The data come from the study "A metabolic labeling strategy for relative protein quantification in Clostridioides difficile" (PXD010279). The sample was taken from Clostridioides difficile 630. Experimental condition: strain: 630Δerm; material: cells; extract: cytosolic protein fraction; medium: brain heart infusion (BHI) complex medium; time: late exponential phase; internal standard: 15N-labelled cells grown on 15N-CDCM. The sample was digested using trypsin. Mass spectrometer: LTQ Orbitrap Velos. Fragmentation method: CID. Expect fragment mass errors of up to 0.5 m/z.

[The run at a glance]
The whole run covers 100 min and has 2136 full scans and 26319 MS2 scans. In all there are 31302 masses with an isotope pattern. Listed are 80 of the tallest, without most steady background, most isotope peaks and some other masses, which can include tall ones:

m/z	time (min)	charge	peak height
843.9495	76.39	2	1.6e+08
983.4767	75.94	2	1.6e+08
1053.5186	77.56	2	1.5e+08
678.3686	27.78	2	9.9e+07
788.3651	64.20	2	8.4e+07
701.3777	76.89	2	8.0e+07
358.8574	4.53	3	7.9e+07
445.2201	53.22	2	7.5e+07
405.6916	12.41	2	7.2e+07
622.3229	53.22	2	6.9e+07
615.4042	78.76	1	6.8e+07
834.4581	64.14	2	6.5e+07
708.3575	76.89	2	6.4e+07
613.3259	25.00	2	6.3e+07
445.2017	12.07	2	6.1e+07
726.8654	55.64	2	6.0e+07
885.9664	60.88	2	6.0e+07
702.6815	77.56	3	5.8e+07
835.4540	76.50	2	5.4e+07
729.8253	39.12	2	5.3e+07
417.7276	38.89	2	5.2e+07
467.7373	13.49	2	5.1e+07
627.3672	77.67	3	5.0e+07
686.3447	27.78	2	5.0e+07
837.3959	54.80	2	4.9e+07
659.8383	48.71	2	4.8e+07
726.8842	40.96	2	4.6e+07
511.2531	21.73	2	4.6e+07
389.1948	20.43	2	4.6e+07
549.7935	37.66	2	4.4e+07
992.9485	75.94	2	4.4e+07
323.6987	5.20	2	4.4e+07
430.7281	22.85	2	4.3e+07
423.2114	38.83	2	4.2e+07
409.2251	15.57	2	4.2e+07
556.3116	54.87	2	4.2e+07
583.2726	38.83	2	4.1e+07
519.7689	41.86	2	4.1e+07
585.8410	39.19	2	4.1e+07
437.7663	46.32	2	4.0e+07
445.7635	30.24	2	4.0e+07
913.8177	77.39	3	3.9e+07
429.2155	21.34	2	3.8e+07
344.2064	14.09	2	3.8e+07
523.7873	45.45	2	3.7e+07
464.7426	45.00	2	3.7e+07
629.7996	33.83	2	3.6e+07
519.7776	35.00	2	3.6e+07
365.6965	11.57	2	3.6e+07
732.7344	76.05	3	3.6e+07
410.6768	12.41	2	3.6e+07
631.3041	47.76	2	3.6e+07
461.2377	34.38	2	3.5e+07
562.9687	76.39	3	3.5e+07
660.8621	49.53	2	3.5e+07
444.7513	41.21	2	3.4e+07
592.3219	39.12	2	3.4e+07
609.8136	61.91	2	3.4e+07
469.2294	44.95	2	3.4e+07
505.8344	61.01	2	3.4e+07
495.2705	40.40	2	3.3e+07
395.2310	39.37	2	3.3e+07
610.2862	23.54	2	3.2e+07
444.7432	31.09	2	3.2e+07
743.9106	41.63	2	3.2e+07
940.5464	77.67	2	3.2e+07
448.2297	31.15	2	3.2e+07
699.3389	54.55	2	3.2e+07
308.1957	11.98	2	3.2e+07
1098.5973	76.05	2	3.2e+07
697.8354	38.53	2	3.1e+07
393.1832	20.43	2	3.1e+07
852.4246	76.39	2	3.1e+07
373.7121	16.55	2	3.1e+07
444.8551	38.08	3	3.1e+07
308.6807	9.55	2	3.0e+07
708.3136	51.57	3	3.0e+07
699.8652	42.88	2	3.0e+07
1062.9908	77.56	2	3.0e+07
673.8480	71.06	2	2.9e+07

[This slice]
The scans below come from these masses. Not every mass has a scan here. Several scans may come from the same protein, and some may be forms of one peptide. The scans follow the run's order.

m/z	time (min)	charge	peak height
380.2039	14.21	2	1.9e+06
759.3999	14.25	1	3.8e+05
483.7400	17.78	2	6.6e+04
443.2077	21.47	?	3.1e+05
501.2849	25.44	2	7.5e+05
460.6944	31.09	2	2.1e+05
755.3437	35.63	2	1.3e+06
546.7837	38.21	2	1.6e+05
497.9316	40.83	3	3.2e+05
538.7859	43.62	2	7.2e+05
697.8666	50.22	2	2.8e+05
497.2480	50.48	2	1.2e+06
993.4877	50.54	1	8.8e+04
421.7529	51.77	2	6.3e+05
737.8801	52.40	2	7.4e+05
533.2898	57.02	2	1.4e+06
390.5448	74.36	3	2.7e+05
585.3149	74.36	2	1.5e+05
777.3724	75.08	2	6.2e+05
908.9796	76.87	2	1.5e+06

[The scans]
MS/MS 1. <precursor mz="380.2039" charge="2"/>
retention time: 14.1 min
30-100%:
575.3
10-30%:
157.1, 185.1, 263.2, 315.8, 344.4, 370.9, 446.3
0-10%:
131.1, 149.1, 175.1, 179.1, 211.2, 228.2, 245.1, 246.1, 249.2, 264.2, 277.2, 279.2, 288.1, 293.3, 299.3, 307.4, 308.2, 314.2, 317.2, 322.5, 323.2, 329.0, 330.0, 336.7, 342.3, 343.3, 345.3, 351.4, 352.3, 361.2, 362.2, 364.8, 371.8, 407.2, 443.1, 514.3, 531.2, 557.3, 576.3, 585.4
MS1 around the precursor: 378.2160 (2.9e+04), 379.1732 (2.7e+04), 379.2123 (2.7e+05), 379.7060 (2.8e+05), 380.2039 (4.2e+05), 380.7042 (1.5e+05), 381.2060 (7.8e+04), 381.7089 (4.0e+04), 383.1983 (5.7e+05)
Annotation: y5 575.3, b2 185.1, a2 or y1-H2O 157.1, y4 446.3, precursor-H2O^2+ 370.9, b3 314.2, y5^2+ 288.1, y3 317.2, y2 246.1, y2-H2O 228.2, b5 514.3, b4 443.1, y5 isotope 576.3
Peptide: AIEEAAR (confidence 99%)
Source protein: Cell shape-determining protein MreB (mreB2, Q18B05)

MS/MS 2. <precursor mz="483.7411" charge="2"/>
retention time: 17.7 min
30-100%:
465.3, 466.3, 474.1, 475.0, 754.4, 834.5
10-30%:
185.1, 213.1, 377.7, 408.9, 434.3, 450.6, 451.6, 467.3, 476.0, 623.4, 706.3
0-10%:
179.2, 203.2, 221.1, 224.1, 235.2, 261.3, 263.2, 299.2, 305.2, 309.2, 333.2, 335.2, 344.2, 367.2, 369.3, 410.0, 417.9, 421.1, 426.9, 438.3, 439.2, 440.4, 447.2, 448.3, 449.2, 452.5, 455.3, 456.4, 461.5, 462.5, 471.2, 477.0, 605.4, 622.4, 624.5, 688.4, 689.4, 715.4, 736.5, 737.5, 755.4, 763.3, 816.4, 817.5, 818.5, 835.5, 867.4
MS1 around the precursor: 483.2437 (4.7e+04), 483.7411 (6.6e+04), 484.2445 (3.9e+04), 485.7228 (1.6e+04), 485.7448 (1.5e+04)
Annotation: y6 754.4, precursor-H2O^2+ 475.0, b7 834.5, y6^2+ 377.7, y5 623.4, b2 213.1, a2 185.1, b6 706.3, y7^2+ 434.3, y6 isotope 755.4, b7 isotope 835.5, y7 867.4, b6-H2O 688.4, b7-H2O 816.4, y2 261.3, y5 isotope 624.5
Peptide: VLMM(ox)NTKN (confidence 99%)
Source protein: Cell shape-determining protein MreB (mreB2, Q18B05)

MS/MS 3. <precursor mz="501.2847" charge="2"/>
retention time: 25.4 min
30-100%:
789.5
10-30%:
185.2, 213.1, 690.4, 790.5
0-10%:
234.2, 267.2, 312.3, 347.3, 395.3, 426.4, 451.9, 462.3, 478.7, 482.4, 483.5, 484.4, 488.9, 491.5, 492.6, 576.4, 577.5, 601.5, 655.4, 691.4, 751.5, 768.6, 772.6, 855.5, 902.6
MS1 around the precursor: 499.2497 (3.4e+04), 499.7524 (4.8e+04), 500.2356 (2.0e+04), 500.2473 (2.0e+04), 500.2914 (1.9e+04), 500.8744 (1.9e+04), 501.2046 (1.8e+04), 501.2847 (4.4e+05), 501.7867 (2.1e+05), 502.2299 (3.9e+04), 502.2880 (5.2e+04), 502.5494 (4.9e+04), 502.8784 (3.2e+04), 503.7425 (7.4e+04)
Annotation: y7 789.5, y6 690.4, y7 isotope 790.5, b2 213.1, a2 185.2, precursor-H2O^2+ 492.6, y7^2+ 395.3, y5 576.4, b3 312.3, y8^2+ 451.9, y6 isotope 691.4, y2 234.2, y8 902.6, b6 655.4, b8 855.5, y5 isotope 577.5, y3 347.3
Peptide: VIVNNDISK (confidence 99%)
Source protein: Cyclopropane-fatty-acyl-phospholipid synthase (cfa, Q18CS1)

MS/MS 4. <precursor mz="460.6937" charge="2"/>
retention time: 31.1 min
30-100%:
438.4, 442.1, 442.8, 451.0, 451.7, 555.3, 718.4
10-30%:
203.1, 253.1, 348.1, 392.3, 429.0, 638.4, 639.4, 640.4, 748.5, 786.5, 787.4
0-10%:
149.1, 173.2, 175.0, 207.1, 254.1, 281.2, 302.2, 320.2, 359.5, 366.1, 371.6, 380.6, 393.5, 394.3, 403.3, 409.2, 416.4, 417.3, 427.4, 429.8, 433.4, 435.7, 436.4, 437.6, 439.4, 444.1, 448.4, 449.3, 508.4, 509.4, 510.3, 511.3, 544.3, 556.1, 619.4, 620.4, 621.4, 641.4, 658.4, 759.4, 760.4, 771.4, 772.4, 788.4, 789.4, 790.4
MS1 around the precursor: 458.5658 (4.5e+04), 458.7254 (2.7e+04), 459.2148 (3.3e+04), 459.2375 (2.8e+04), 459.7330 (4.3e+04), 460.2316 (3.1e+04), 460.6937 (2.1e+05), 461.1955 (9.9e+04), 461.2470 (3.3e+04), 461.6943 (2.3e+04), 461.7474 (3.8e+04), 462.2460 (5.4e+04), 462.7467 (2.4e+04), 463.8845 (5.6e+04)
Annotation: precursor-H2O^2+ 451.7, y5 718.4, y4 555.3, b3-H2O 348.1, b2 203.1, y3 392.3, a2 175.0, b4-H2O 511.3, b3 366.1, y4 isotope 556.1
Peptide: DSYYNMK (confidence 95%)
Source protein: Peptidase T (pepT, Q18AP6)

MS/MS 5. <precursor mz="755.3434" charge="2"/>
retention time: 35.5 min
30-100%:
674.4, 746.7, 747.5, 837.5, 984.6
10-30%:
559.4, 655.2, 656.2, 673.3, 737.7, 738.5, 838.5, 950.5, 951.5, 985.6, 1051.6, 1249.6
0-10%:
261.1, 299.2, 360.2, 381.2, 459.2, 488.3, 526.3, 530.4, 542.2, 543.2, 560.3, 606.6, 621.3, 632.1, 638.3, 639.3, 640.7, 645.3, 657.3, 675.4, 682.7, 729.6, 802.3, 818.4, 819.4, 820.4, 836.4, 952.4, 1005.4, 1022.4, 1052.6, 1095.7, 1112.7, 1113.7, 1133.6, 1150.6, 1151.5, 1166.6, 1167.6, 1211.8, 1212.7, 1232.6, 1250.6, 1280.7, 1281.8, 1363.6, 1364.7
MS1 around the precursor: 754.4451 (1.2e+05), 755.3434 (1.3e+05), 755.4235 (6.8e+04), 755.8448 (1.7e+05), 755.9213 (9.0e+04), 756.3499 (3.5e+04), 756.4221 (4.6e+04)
Annotation: precursor-H2O^2+ 746.7, y7 837.5, y6 674.4, y7 isotope 838.5, y8 950.5, y9 1051.6, b6 673.3, b6-NH3 656.2, y5 559.4, b6-H2O 655.2, b11 1249.6, b5 560.3, b7 836.4, b7-NH3 819.4, y4 488.3, y10 1166.6, y6 isotope 675.4, b10 1150.6, y9 isotope 1052.6, y3 360.2, b4 459.2, y10 isotope 1167.6, y11 1280.7, y2 261.1, b11 isotope 1250.6, b9 1022.4, b11-NH3 1232.6, y9^2+ 526.3, b9-NH3 1005.4, b10 isotope 1151.5, b12 1363.6, b5-NH3 543.2, b7-H2O 818.4, a6 645.3, b10-NH3 1133.6, b5-H2O 542.2, y11 isotope 1281.8
Peptide: NDNDTLYDAQVNK (confidence 99%)
Source protein: Cyclopropane-fatty-acyl-phospholipid synthase (cfa, Q18CS1)

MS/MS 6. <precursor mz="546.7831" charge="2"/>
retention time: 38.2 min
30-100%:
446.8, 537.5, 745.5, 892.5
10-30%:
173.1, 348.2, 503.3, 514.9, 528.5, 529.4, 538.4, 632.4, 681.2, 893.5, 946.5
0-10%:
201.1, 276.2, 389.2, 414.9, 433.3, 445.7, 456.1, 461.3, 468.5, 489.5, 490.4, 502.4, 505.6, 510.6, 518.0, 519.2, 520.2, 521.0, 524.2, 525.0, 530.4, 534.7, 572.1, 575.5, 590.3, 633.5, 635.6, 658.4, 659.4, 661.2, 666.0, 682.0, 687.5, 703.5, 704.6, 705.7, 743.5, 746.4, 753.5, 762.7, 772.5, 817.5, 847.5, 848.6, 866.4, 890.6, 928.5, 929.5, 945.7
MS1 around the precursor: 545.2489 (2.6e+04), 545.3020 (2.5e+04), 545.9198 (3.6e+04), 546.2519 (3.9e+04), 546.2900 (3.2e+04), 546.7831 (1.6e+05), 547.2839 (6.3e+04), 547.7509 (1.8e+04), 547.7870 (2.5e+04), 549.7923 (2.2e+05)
Annotation: y7 892.5, y7^2+ 446.8, precursor-H2O^2+ 537.5, y6 745.5, y5 632.4, y4 503.3, a2 173.1, y7 isotope 893.5, b3 348.2, b8 946.5, y6 isotope 746.4, b2 201.1, b5 590.3, b4 461.3, y3 389.2, y5 isotope 633.5, b7 817.5, b8-H2O 928.5, y2 276.2, a4 433.3
Peptide: SIM(ox)IENIEK (confidence 99%)
Source protein: Peptidase T (pepT, Q18AP6)

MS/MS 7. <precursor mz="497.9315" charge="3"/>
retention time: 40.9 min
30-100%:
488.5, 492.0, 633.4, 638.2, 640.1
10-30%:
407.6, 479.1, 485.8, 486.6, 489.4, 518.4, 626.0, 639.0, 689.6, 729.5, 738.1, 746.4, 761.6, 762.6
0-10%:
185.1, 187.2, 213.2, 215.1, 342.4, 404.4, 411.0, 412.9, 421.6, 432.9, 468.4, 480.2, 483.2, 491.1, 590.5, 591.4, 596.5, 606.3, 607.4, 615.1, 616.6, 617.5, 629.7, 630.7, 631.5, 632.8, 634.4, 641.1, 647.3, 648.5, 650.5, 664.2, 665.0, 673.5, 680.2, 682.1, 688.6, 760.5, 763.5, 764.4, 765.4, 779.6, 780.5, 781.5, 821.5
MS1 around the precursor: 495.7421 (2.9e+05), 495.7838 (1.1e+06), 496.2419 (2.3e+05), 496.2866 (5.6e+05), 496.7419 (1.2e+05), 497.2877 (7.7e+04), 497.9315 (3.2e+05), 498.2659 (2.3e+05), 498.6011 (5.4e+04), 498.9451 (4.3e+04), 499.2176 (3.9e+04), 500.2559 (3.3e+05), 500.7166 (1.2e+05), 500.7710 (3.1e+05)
Annotation: precursor-H2O^3+ 492.0, y6 633.4, y11^2+ 626.0, y7-NH3 or b6-NH3 729.5, y7 or b6 746.4, y5 518.4, b11-H2O^2+ 615.1, b4-NH3 468.4, y6 isotope 634.4, y4 404.4
Peptide: QIDKFNIDNSAVK (confidence 98%)
Source protein: Cyclopropane-fatty-acyl-phospholipid synthase (cfa, Q18CS1)

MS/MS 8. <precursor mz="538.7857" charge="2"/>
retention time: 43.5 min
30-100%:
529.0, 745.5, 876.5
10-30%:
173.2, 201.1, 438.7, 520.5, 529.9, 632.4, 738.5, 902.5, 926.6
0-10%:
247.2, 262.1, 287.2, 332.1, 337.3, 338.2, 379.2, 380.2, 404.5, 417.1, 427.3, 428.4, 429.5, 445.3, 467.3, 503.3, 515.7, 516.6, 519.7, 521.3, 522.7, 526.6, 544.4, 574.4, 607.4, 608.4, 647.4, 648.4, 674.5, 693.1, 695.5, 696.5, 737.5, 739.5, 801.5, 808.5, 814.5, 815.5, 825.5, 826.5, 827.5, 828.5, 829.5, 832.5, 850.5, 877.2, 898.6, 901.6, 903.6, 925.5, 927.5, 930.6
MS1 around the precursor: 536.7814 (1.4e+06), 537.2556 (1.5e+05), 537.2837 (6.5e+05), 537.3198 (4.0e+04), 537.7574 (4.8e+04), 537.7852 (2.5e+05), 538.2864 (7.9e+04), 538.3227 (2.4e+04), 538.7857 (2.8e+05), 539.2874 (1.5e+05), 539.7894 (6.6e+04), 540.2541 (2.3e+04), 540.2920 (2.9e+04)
Compared with scan 6, this peptide measures about 15.99 Da lighter. Shared peaks include that scan's b2, y4, y5 and y6. Moved by the same mass: scan 6's b3 to 332.1, b4 to 445.3, b5 to 574.4, b7 to 801.5, b8 to 930.6.
Annotation: y7 876.5, y6 745.5, y5 632.4, y7^2+ 438.7, a2 173.2, b2 201.1, a8 902.5, b3 332.1, b4 445.3, b8 930.6, y4 503.3, b4-H2O 427.3, b5 574.4, b7 801.5
Peptide: SIMIENIEK (confidence 99%)
Source protein: Peptidase T (pepT, Q18AP6)

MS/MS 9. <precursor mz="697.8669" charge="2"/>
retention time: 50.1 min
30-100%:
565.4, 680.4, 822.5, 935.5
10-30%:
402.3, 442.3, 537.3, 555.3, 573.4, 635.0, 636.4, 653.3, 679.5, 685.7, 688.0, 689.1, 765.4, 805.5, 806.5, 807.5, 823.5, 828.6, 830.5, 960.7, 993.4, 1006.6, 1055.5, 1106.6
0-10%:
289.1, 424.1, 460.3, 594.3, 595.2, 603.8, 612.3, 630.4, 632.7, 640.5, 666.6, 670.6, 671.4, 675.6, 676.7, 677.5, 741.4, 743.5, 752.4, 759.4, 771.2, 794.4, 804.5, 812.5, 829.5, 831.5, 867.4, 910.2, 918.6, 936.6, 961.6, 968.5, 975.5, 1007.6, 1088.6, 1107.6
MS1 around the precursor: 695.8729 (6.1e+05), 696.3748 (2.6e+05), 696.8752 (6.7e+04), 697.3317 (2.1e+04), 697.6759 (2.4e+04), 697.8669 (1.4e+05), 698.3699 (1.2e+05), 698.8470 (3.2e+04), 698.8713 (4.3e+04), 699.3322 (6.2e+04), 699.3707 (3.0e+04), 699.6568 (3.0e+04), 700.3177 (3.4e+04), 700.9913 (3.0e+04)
Annotation: y7 822.5, y8 935.5, y4 565.4, y5 636.4, y6 765.4, b9 830.5, b6 573.4, b6-H2O 555.3, y9 1006.6, y7 isotope 823.5, b10 993.4, y3 402.3, b11 1106.6, b5-H2O 442.3, y2 289.1, y8 isotope 936.6, b9-H2O 812.5, b7 630.4, b8 759.4, b5 460.3, y7-H2O 804.5, b8-H2O 741.4, b10-H2O 975.5, b7-H2O 612.3, y9 isotope 1007.6, b9 isotope 831.5, y8-NH3 918.6, b11 isotope 1107.6, b11-H2O 1088.6
Peptide: STSLALGEAYINR (confidence 99%)
Source protein: Cyclopropane-fatty-acyl-phospholipid synthase (cfa, Q18CS1)

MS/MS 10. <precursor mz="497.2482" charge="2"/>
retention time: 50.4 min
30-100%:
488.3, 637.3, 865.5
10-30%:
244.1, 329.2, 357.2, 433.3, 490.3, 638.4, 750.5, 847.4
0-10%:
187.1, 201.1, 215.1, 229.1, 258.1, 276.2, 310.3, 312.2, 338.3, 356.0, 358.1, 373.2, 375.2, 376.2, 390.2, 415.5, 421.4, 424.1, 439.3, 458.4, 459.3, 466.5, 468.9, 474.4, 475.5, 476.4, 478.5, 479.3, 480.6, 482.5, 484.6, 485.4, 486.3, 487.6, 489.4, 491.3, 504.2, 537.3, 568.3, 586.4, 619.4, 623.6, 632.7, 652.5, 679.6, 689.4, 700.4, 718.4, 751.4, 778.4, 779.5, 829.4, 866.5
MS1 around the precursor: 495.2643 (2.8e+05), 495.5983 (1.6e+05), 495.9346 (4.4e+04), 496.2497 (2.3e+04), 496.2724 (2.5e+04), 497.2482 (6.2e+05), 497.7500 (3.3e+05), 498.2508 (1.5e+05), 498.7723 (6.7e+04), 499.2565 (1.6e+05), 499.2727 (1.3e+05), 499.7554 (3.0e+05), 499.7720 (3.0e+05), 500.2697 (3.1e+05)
Annotation: y5 637.3, y7 865.5, precursor-H2O^2+ 488.3, b4 357.2, y6 750.5, a4 329.2, y4 490.3, b3 244.1, y5 isotope 638.4, y7^2+ 433.3, b8 847.4, b7 718.4, y7 isotope 866.5, b5 504.2, a5 476.4, y2 276.2, y6 isotope 751.4, y8^2+ 468.9, y3 375.2, b5-H2O 486.3, y4 isotope 491.3, b4 isotope 358.1
Peptide: GADLFDVEK (confidence 99%)
Source protein: Peptidase T (pepT, Q18AP6)

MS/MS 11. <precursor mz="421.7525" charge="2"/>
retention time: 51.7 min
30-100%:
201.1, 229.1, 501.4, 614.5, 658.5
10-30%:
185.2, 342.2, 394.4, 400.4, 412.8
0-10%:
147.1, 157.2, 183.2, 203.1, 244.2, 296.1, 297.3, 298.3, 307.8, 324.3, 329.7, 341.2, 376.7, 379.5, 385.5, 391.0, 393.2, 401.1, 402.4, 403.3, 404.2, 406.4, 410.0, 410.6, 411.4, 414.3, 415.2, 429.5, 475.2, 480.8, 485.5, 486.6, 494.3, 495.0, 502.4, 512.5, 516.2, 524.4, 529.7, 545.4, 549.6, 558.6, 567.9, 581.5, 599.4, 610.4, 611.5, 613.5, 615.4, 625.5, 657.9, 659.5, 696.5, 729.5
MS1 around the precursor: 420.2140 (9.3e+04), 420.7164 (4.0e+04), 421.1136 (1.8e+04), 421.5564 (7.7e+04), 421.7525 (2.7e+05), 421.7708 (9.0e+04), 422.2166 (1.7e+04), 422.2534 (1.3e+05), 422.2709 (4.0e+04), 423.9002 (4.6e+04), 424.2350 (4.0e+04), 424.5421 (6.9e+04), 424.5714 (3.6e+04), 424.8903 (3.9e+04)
Annotation: y6 614.5, y5 501.4, b2 229.1, a2 201.1, b3 342.2, precursor-H2O^2+ 412.8, b6 599.4, y4 414.3, y2 244.2, y6 isotope 615.4, y6^2+ 307.8, y5 isotope 502.4
Peptide: DLISGLPK (confidence 99%)
Source protein: Cell shape-determining protein MreB (mreB2, Q18B05)

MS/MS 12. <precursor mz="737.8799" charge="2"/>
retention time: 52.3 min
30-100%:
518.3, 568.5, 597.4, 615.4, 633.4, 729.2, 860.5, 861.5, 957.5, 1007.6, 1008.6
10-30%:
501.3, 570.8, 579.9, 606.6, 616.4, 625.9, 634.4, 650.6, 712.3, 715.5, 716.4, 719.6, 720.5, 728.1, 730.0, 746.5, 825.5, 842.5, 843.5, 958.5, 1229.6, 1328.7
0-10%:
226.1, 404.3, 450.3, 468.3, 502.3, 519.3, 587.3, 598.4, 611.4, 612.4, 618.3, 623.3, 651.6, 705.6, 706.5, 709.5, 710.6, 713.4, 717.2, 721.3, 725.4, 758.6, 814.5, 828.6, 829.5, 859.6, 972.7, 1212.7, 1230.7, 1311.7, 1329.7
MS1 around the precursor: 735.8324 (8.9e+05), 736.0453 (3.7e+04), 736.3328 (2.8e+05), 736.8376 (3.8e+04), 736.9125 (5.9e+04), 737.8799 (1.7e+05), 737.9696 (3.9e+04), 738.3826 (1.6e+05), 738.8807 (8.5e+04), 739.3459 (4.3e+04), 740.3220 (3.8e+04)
Compared with scan 7, this peptide measures about 17.03 Da lighter. The peaks in common include scan 7's y4, y5, y6 and y11^2+.
Annotation: y8 860.5, y9 1007.6, precursor-H2O^2+ 729.2, y6 633.4, y5 518.3, b5 615.4, b8 957.5, y8 isotope 861.5, y10^2+ 568.5, b5-H2O 597.4, y9 isotope 1008.6, b7 842.5, y11^2+ 625.9, y5-NH3 501.3, b5 isotope 616.4, b8 isotope 958.5, y7 746.5, b7-NH3 825.5, y6 isotope 634.4, b10^2+ 579.9, b11 1229.6, b12 1328.7, b11-NH3 1212.7, b12-NH3 1311.7, a5 587.3, y5 isotope 519.3, b12 isotope 1329.7, b4 468.3, a7 814.5, b11 isotope 1230.7, b4-H2O 450.3, y4 404.3
Peptide: (pyro)-QIDKFNIDNSAVK (confidence 99%)
Source protein: Cyclopropane-fatty-acyl-phospholipid synthase (cfa, Q18CS1)

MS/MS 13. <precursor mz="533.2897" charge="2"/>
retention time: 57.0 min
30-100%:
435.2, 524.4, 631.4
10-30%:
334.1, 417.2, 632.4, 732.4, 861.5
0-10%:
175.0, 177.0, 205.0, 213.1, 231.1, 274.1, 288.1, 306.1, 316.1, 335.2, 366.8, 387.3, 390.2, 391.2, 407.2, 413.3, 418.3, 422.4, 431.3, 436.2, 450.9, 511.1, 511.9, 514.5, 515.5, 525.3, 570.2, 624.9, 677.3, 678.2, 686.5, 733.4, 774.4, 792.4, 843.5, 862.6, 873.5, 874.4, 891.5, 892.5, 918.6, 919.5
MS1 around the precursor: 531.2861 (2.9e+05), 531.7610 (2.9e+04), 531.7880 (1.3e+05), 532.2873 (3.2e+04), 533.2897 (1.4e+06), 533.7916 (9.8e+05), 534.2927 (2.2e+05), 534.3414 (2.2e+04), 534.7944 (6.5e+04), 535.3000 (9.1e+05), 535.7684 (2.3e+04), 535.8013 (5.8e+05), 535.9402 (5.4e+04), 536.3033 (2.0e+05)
Annotation: precursor-H2O^2+ 524.4, y5 631.4, b4 435.2, y6 732.4, y5 isotope 632.4, y7 861.5, b3 334.1, b4-H2O 417.2, y8 918.6, y6 isotope 733.4, b2 205.0, b8 891.5, y2 274.1, b4 isotope 436.2, y7 isotope 862.6, b7 792.4, y1 175.0, b3-H2O 316.1, y8 isotope 919.5, y3 387.3, y7^2+ 431.3, a4 407.2, b8 isotope 892.5, y7-H2O^2+ 422.4, b8-H2O 873.5, b8-H2O isotope 874.4, b4-H2O isotope 418.3
Peptide: FGETPFLVR (confidence 99%)
Source protein: Cyclopropane-fatty-acyl-phospholipid synthase (cfa, Q18CS1)

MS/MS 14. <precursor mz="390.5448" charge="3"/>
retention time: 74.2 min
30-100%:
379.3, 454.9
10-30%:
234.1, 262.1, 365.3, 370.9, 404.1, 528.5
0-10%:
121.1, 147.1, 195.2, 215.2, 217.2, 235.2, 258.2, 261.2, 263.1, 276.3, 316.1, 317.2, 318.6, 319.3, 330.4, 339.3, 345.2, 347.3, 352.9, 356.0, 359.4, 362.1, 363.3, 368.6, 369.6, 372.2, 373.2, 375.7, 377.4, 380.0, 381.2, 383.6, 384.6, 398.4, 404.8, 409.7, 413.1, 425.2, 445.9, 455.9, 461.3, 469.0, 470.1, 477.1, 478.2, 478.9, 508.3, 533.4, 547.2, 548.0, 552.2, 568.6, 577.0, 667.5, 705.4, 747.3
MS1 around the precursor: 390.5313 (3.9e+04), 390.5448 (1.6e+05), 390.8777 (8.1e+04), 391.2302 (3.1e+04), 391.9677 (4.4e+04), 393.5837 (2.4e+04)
Annotation: y7^2+ 454.9, y8^2+ 528.5, a2 234.1, b2 262.1, y2 276.3, y3-NH3 372.2, y6^2+ 398.4, y1 147.1, y5 667.5
Peptide: NFLKDYLEK (confidence 99%)
Source protein: Cyclopropane-fatty-acyl-phospholipid synthase (cfa, Q18CS1)

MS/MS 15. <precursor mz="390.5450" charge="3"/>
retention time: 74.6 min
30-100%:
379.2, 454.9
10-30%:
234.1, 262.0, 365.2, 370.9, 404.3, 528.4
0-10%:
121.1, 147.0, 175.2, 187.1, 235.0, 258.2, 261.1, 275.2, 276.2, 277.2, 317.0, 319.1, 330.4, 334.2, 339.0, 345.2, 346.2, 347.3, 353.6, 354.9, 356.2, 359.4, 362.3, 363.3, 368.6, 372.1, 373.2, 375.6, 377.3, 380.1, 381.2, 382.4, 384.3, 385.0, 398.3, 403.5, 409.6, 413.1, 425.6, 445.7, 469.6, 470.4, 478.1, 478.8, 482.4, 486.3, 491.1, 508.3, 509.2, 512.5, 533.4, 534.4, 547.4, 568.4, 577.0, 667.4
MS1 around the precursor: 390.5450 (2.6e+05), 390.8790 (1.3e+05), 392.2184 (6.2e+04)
Same precursor as scan 14 and at about the same time. The peaks in common include that scan's b2, y1, y2, y5, y6^2+, y7^2+ and y8^2+.
Annotation: y7^2+ 454.9, y8^2+ 528.4, a2 234.1, b2 262.0, y2 276.2, y6^2+ 398.3, y1 147.0, y5 667.4
Peptide: NFLKDYLEK (confidence 99%)
Source protein: Cyclopropane-fatty-acyl-phospholipid synthase (cfa, Q18CS1)

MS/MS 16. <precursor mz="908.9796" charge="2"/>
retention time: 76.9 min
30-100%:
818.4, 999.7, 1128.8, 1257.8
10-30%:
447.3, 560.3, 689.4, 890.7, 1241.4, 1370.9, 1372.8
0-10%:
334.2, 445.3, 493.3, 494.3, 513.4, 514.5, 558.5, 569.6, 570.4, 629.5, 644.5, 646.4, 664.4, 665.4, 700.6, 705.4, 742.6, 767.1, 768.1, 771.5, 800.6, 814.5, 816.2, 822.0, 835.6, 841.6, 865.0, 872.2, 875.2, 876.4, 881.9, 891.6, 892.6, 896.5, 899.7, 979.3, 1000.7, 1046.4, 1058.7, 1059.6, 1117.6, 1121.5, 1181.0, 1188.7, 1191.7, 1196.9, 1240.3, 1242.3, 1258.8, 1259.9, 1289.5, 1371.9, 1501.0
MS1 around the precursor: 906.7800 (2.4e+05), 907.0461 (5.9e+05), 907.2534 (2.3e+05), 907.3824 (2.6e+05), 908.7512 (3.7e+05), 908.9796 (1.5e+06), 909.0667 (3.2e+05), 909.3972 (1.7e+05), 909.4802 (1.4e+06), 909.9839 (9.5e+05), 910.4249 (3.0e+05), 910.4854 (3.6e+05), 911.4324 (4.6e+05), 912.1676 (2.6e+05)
Annotation: y11 999.7, y13 1257.8, b7 818.4, y12 1128.8, y14 1370.9, b6 689.4, b4 447.3, b5 560.3, b13 1372.8, y7 629.5, y16^2+ 816.2, y11 isotope 1000.7, b11 1188.7, y5 445.3, b12 1259.9, b3 334.2, y6 558.5, b15 1501.0, b10 1117.6, y13 isotope 1258.8, b7-H2O 800.6, y9 771.5, y14 isotope 1371.9, y15^2+ 742.6, b9 1046.4, y8 700.6
Peptide: DAFLIEEPMAAAIGAGLK (confidence 99%)
Source protein: Cell shape-determining protein MreB (mreB2, Q18B05)

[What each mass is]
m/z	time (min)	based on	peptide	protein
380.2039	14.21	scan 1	AIEEAAR	mreB2
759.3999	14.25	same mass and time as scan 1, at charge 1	AIEEAAR	mreB2
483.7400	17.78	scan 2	VLMM(ox)NTKN	mreB2
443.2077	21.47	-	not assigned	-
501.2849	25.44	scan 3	VIVNNDISK	cfa
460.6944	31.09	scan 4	DSYYNMK	pepT
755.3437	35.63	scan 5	NDNDTLYDAQVNK	cfa
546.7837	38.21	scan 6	SIM(ox)IENIEK	pepT
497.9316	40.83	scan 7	QIDKFNIDNSAVK	cfa
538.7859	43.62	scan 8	SIMIENIEK	pepT
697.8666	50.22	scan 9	STSLALGEAYINR	cfa
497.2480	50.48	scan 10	GADLFDVEK	pepT
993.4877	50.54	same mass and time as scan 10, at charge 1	GADLFDVEK	pepT
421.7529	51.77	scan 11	DLISGLPK	mreB2
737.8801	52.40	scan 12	(pyro)-QIDKFNIDNSAVK	cfa
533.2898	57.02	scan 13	FGETPFLVR	cfa
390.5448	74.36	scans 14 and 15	NFLKDYLEK	cfa
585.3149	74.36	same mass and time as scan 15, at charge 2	NFLKDYLEK	cfa
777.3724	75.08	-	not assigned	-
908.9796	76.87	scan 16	DAFLIEEPMAAAIGAGLK	mreB2

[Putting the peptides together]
- Scans 1, 2, 11 and 16: 4 peptides of Cell shape-determining protein MreB (mreB2, Q18B05). These scans cover residues 129-135, 141-158, 244-251 and 346-353 of its 353 residues.
- Scans 3, 5, 7, 9, 12, 13, 14 and 15: 6 peptides of Cyclopropane-fatty-acyl-phospholipid synthase (cfa, Q18CS1). These scans cover residues 6-23, 41-49, 55-67, 85-97 and 141-153 of its 395 residues.
- Scans 4, 6, 8 and 10: 3 peptides of Peptidase T (pepT, Q18AP6). These scans cover residues 180-188, 294-302 and 317-323 of its 408 residues.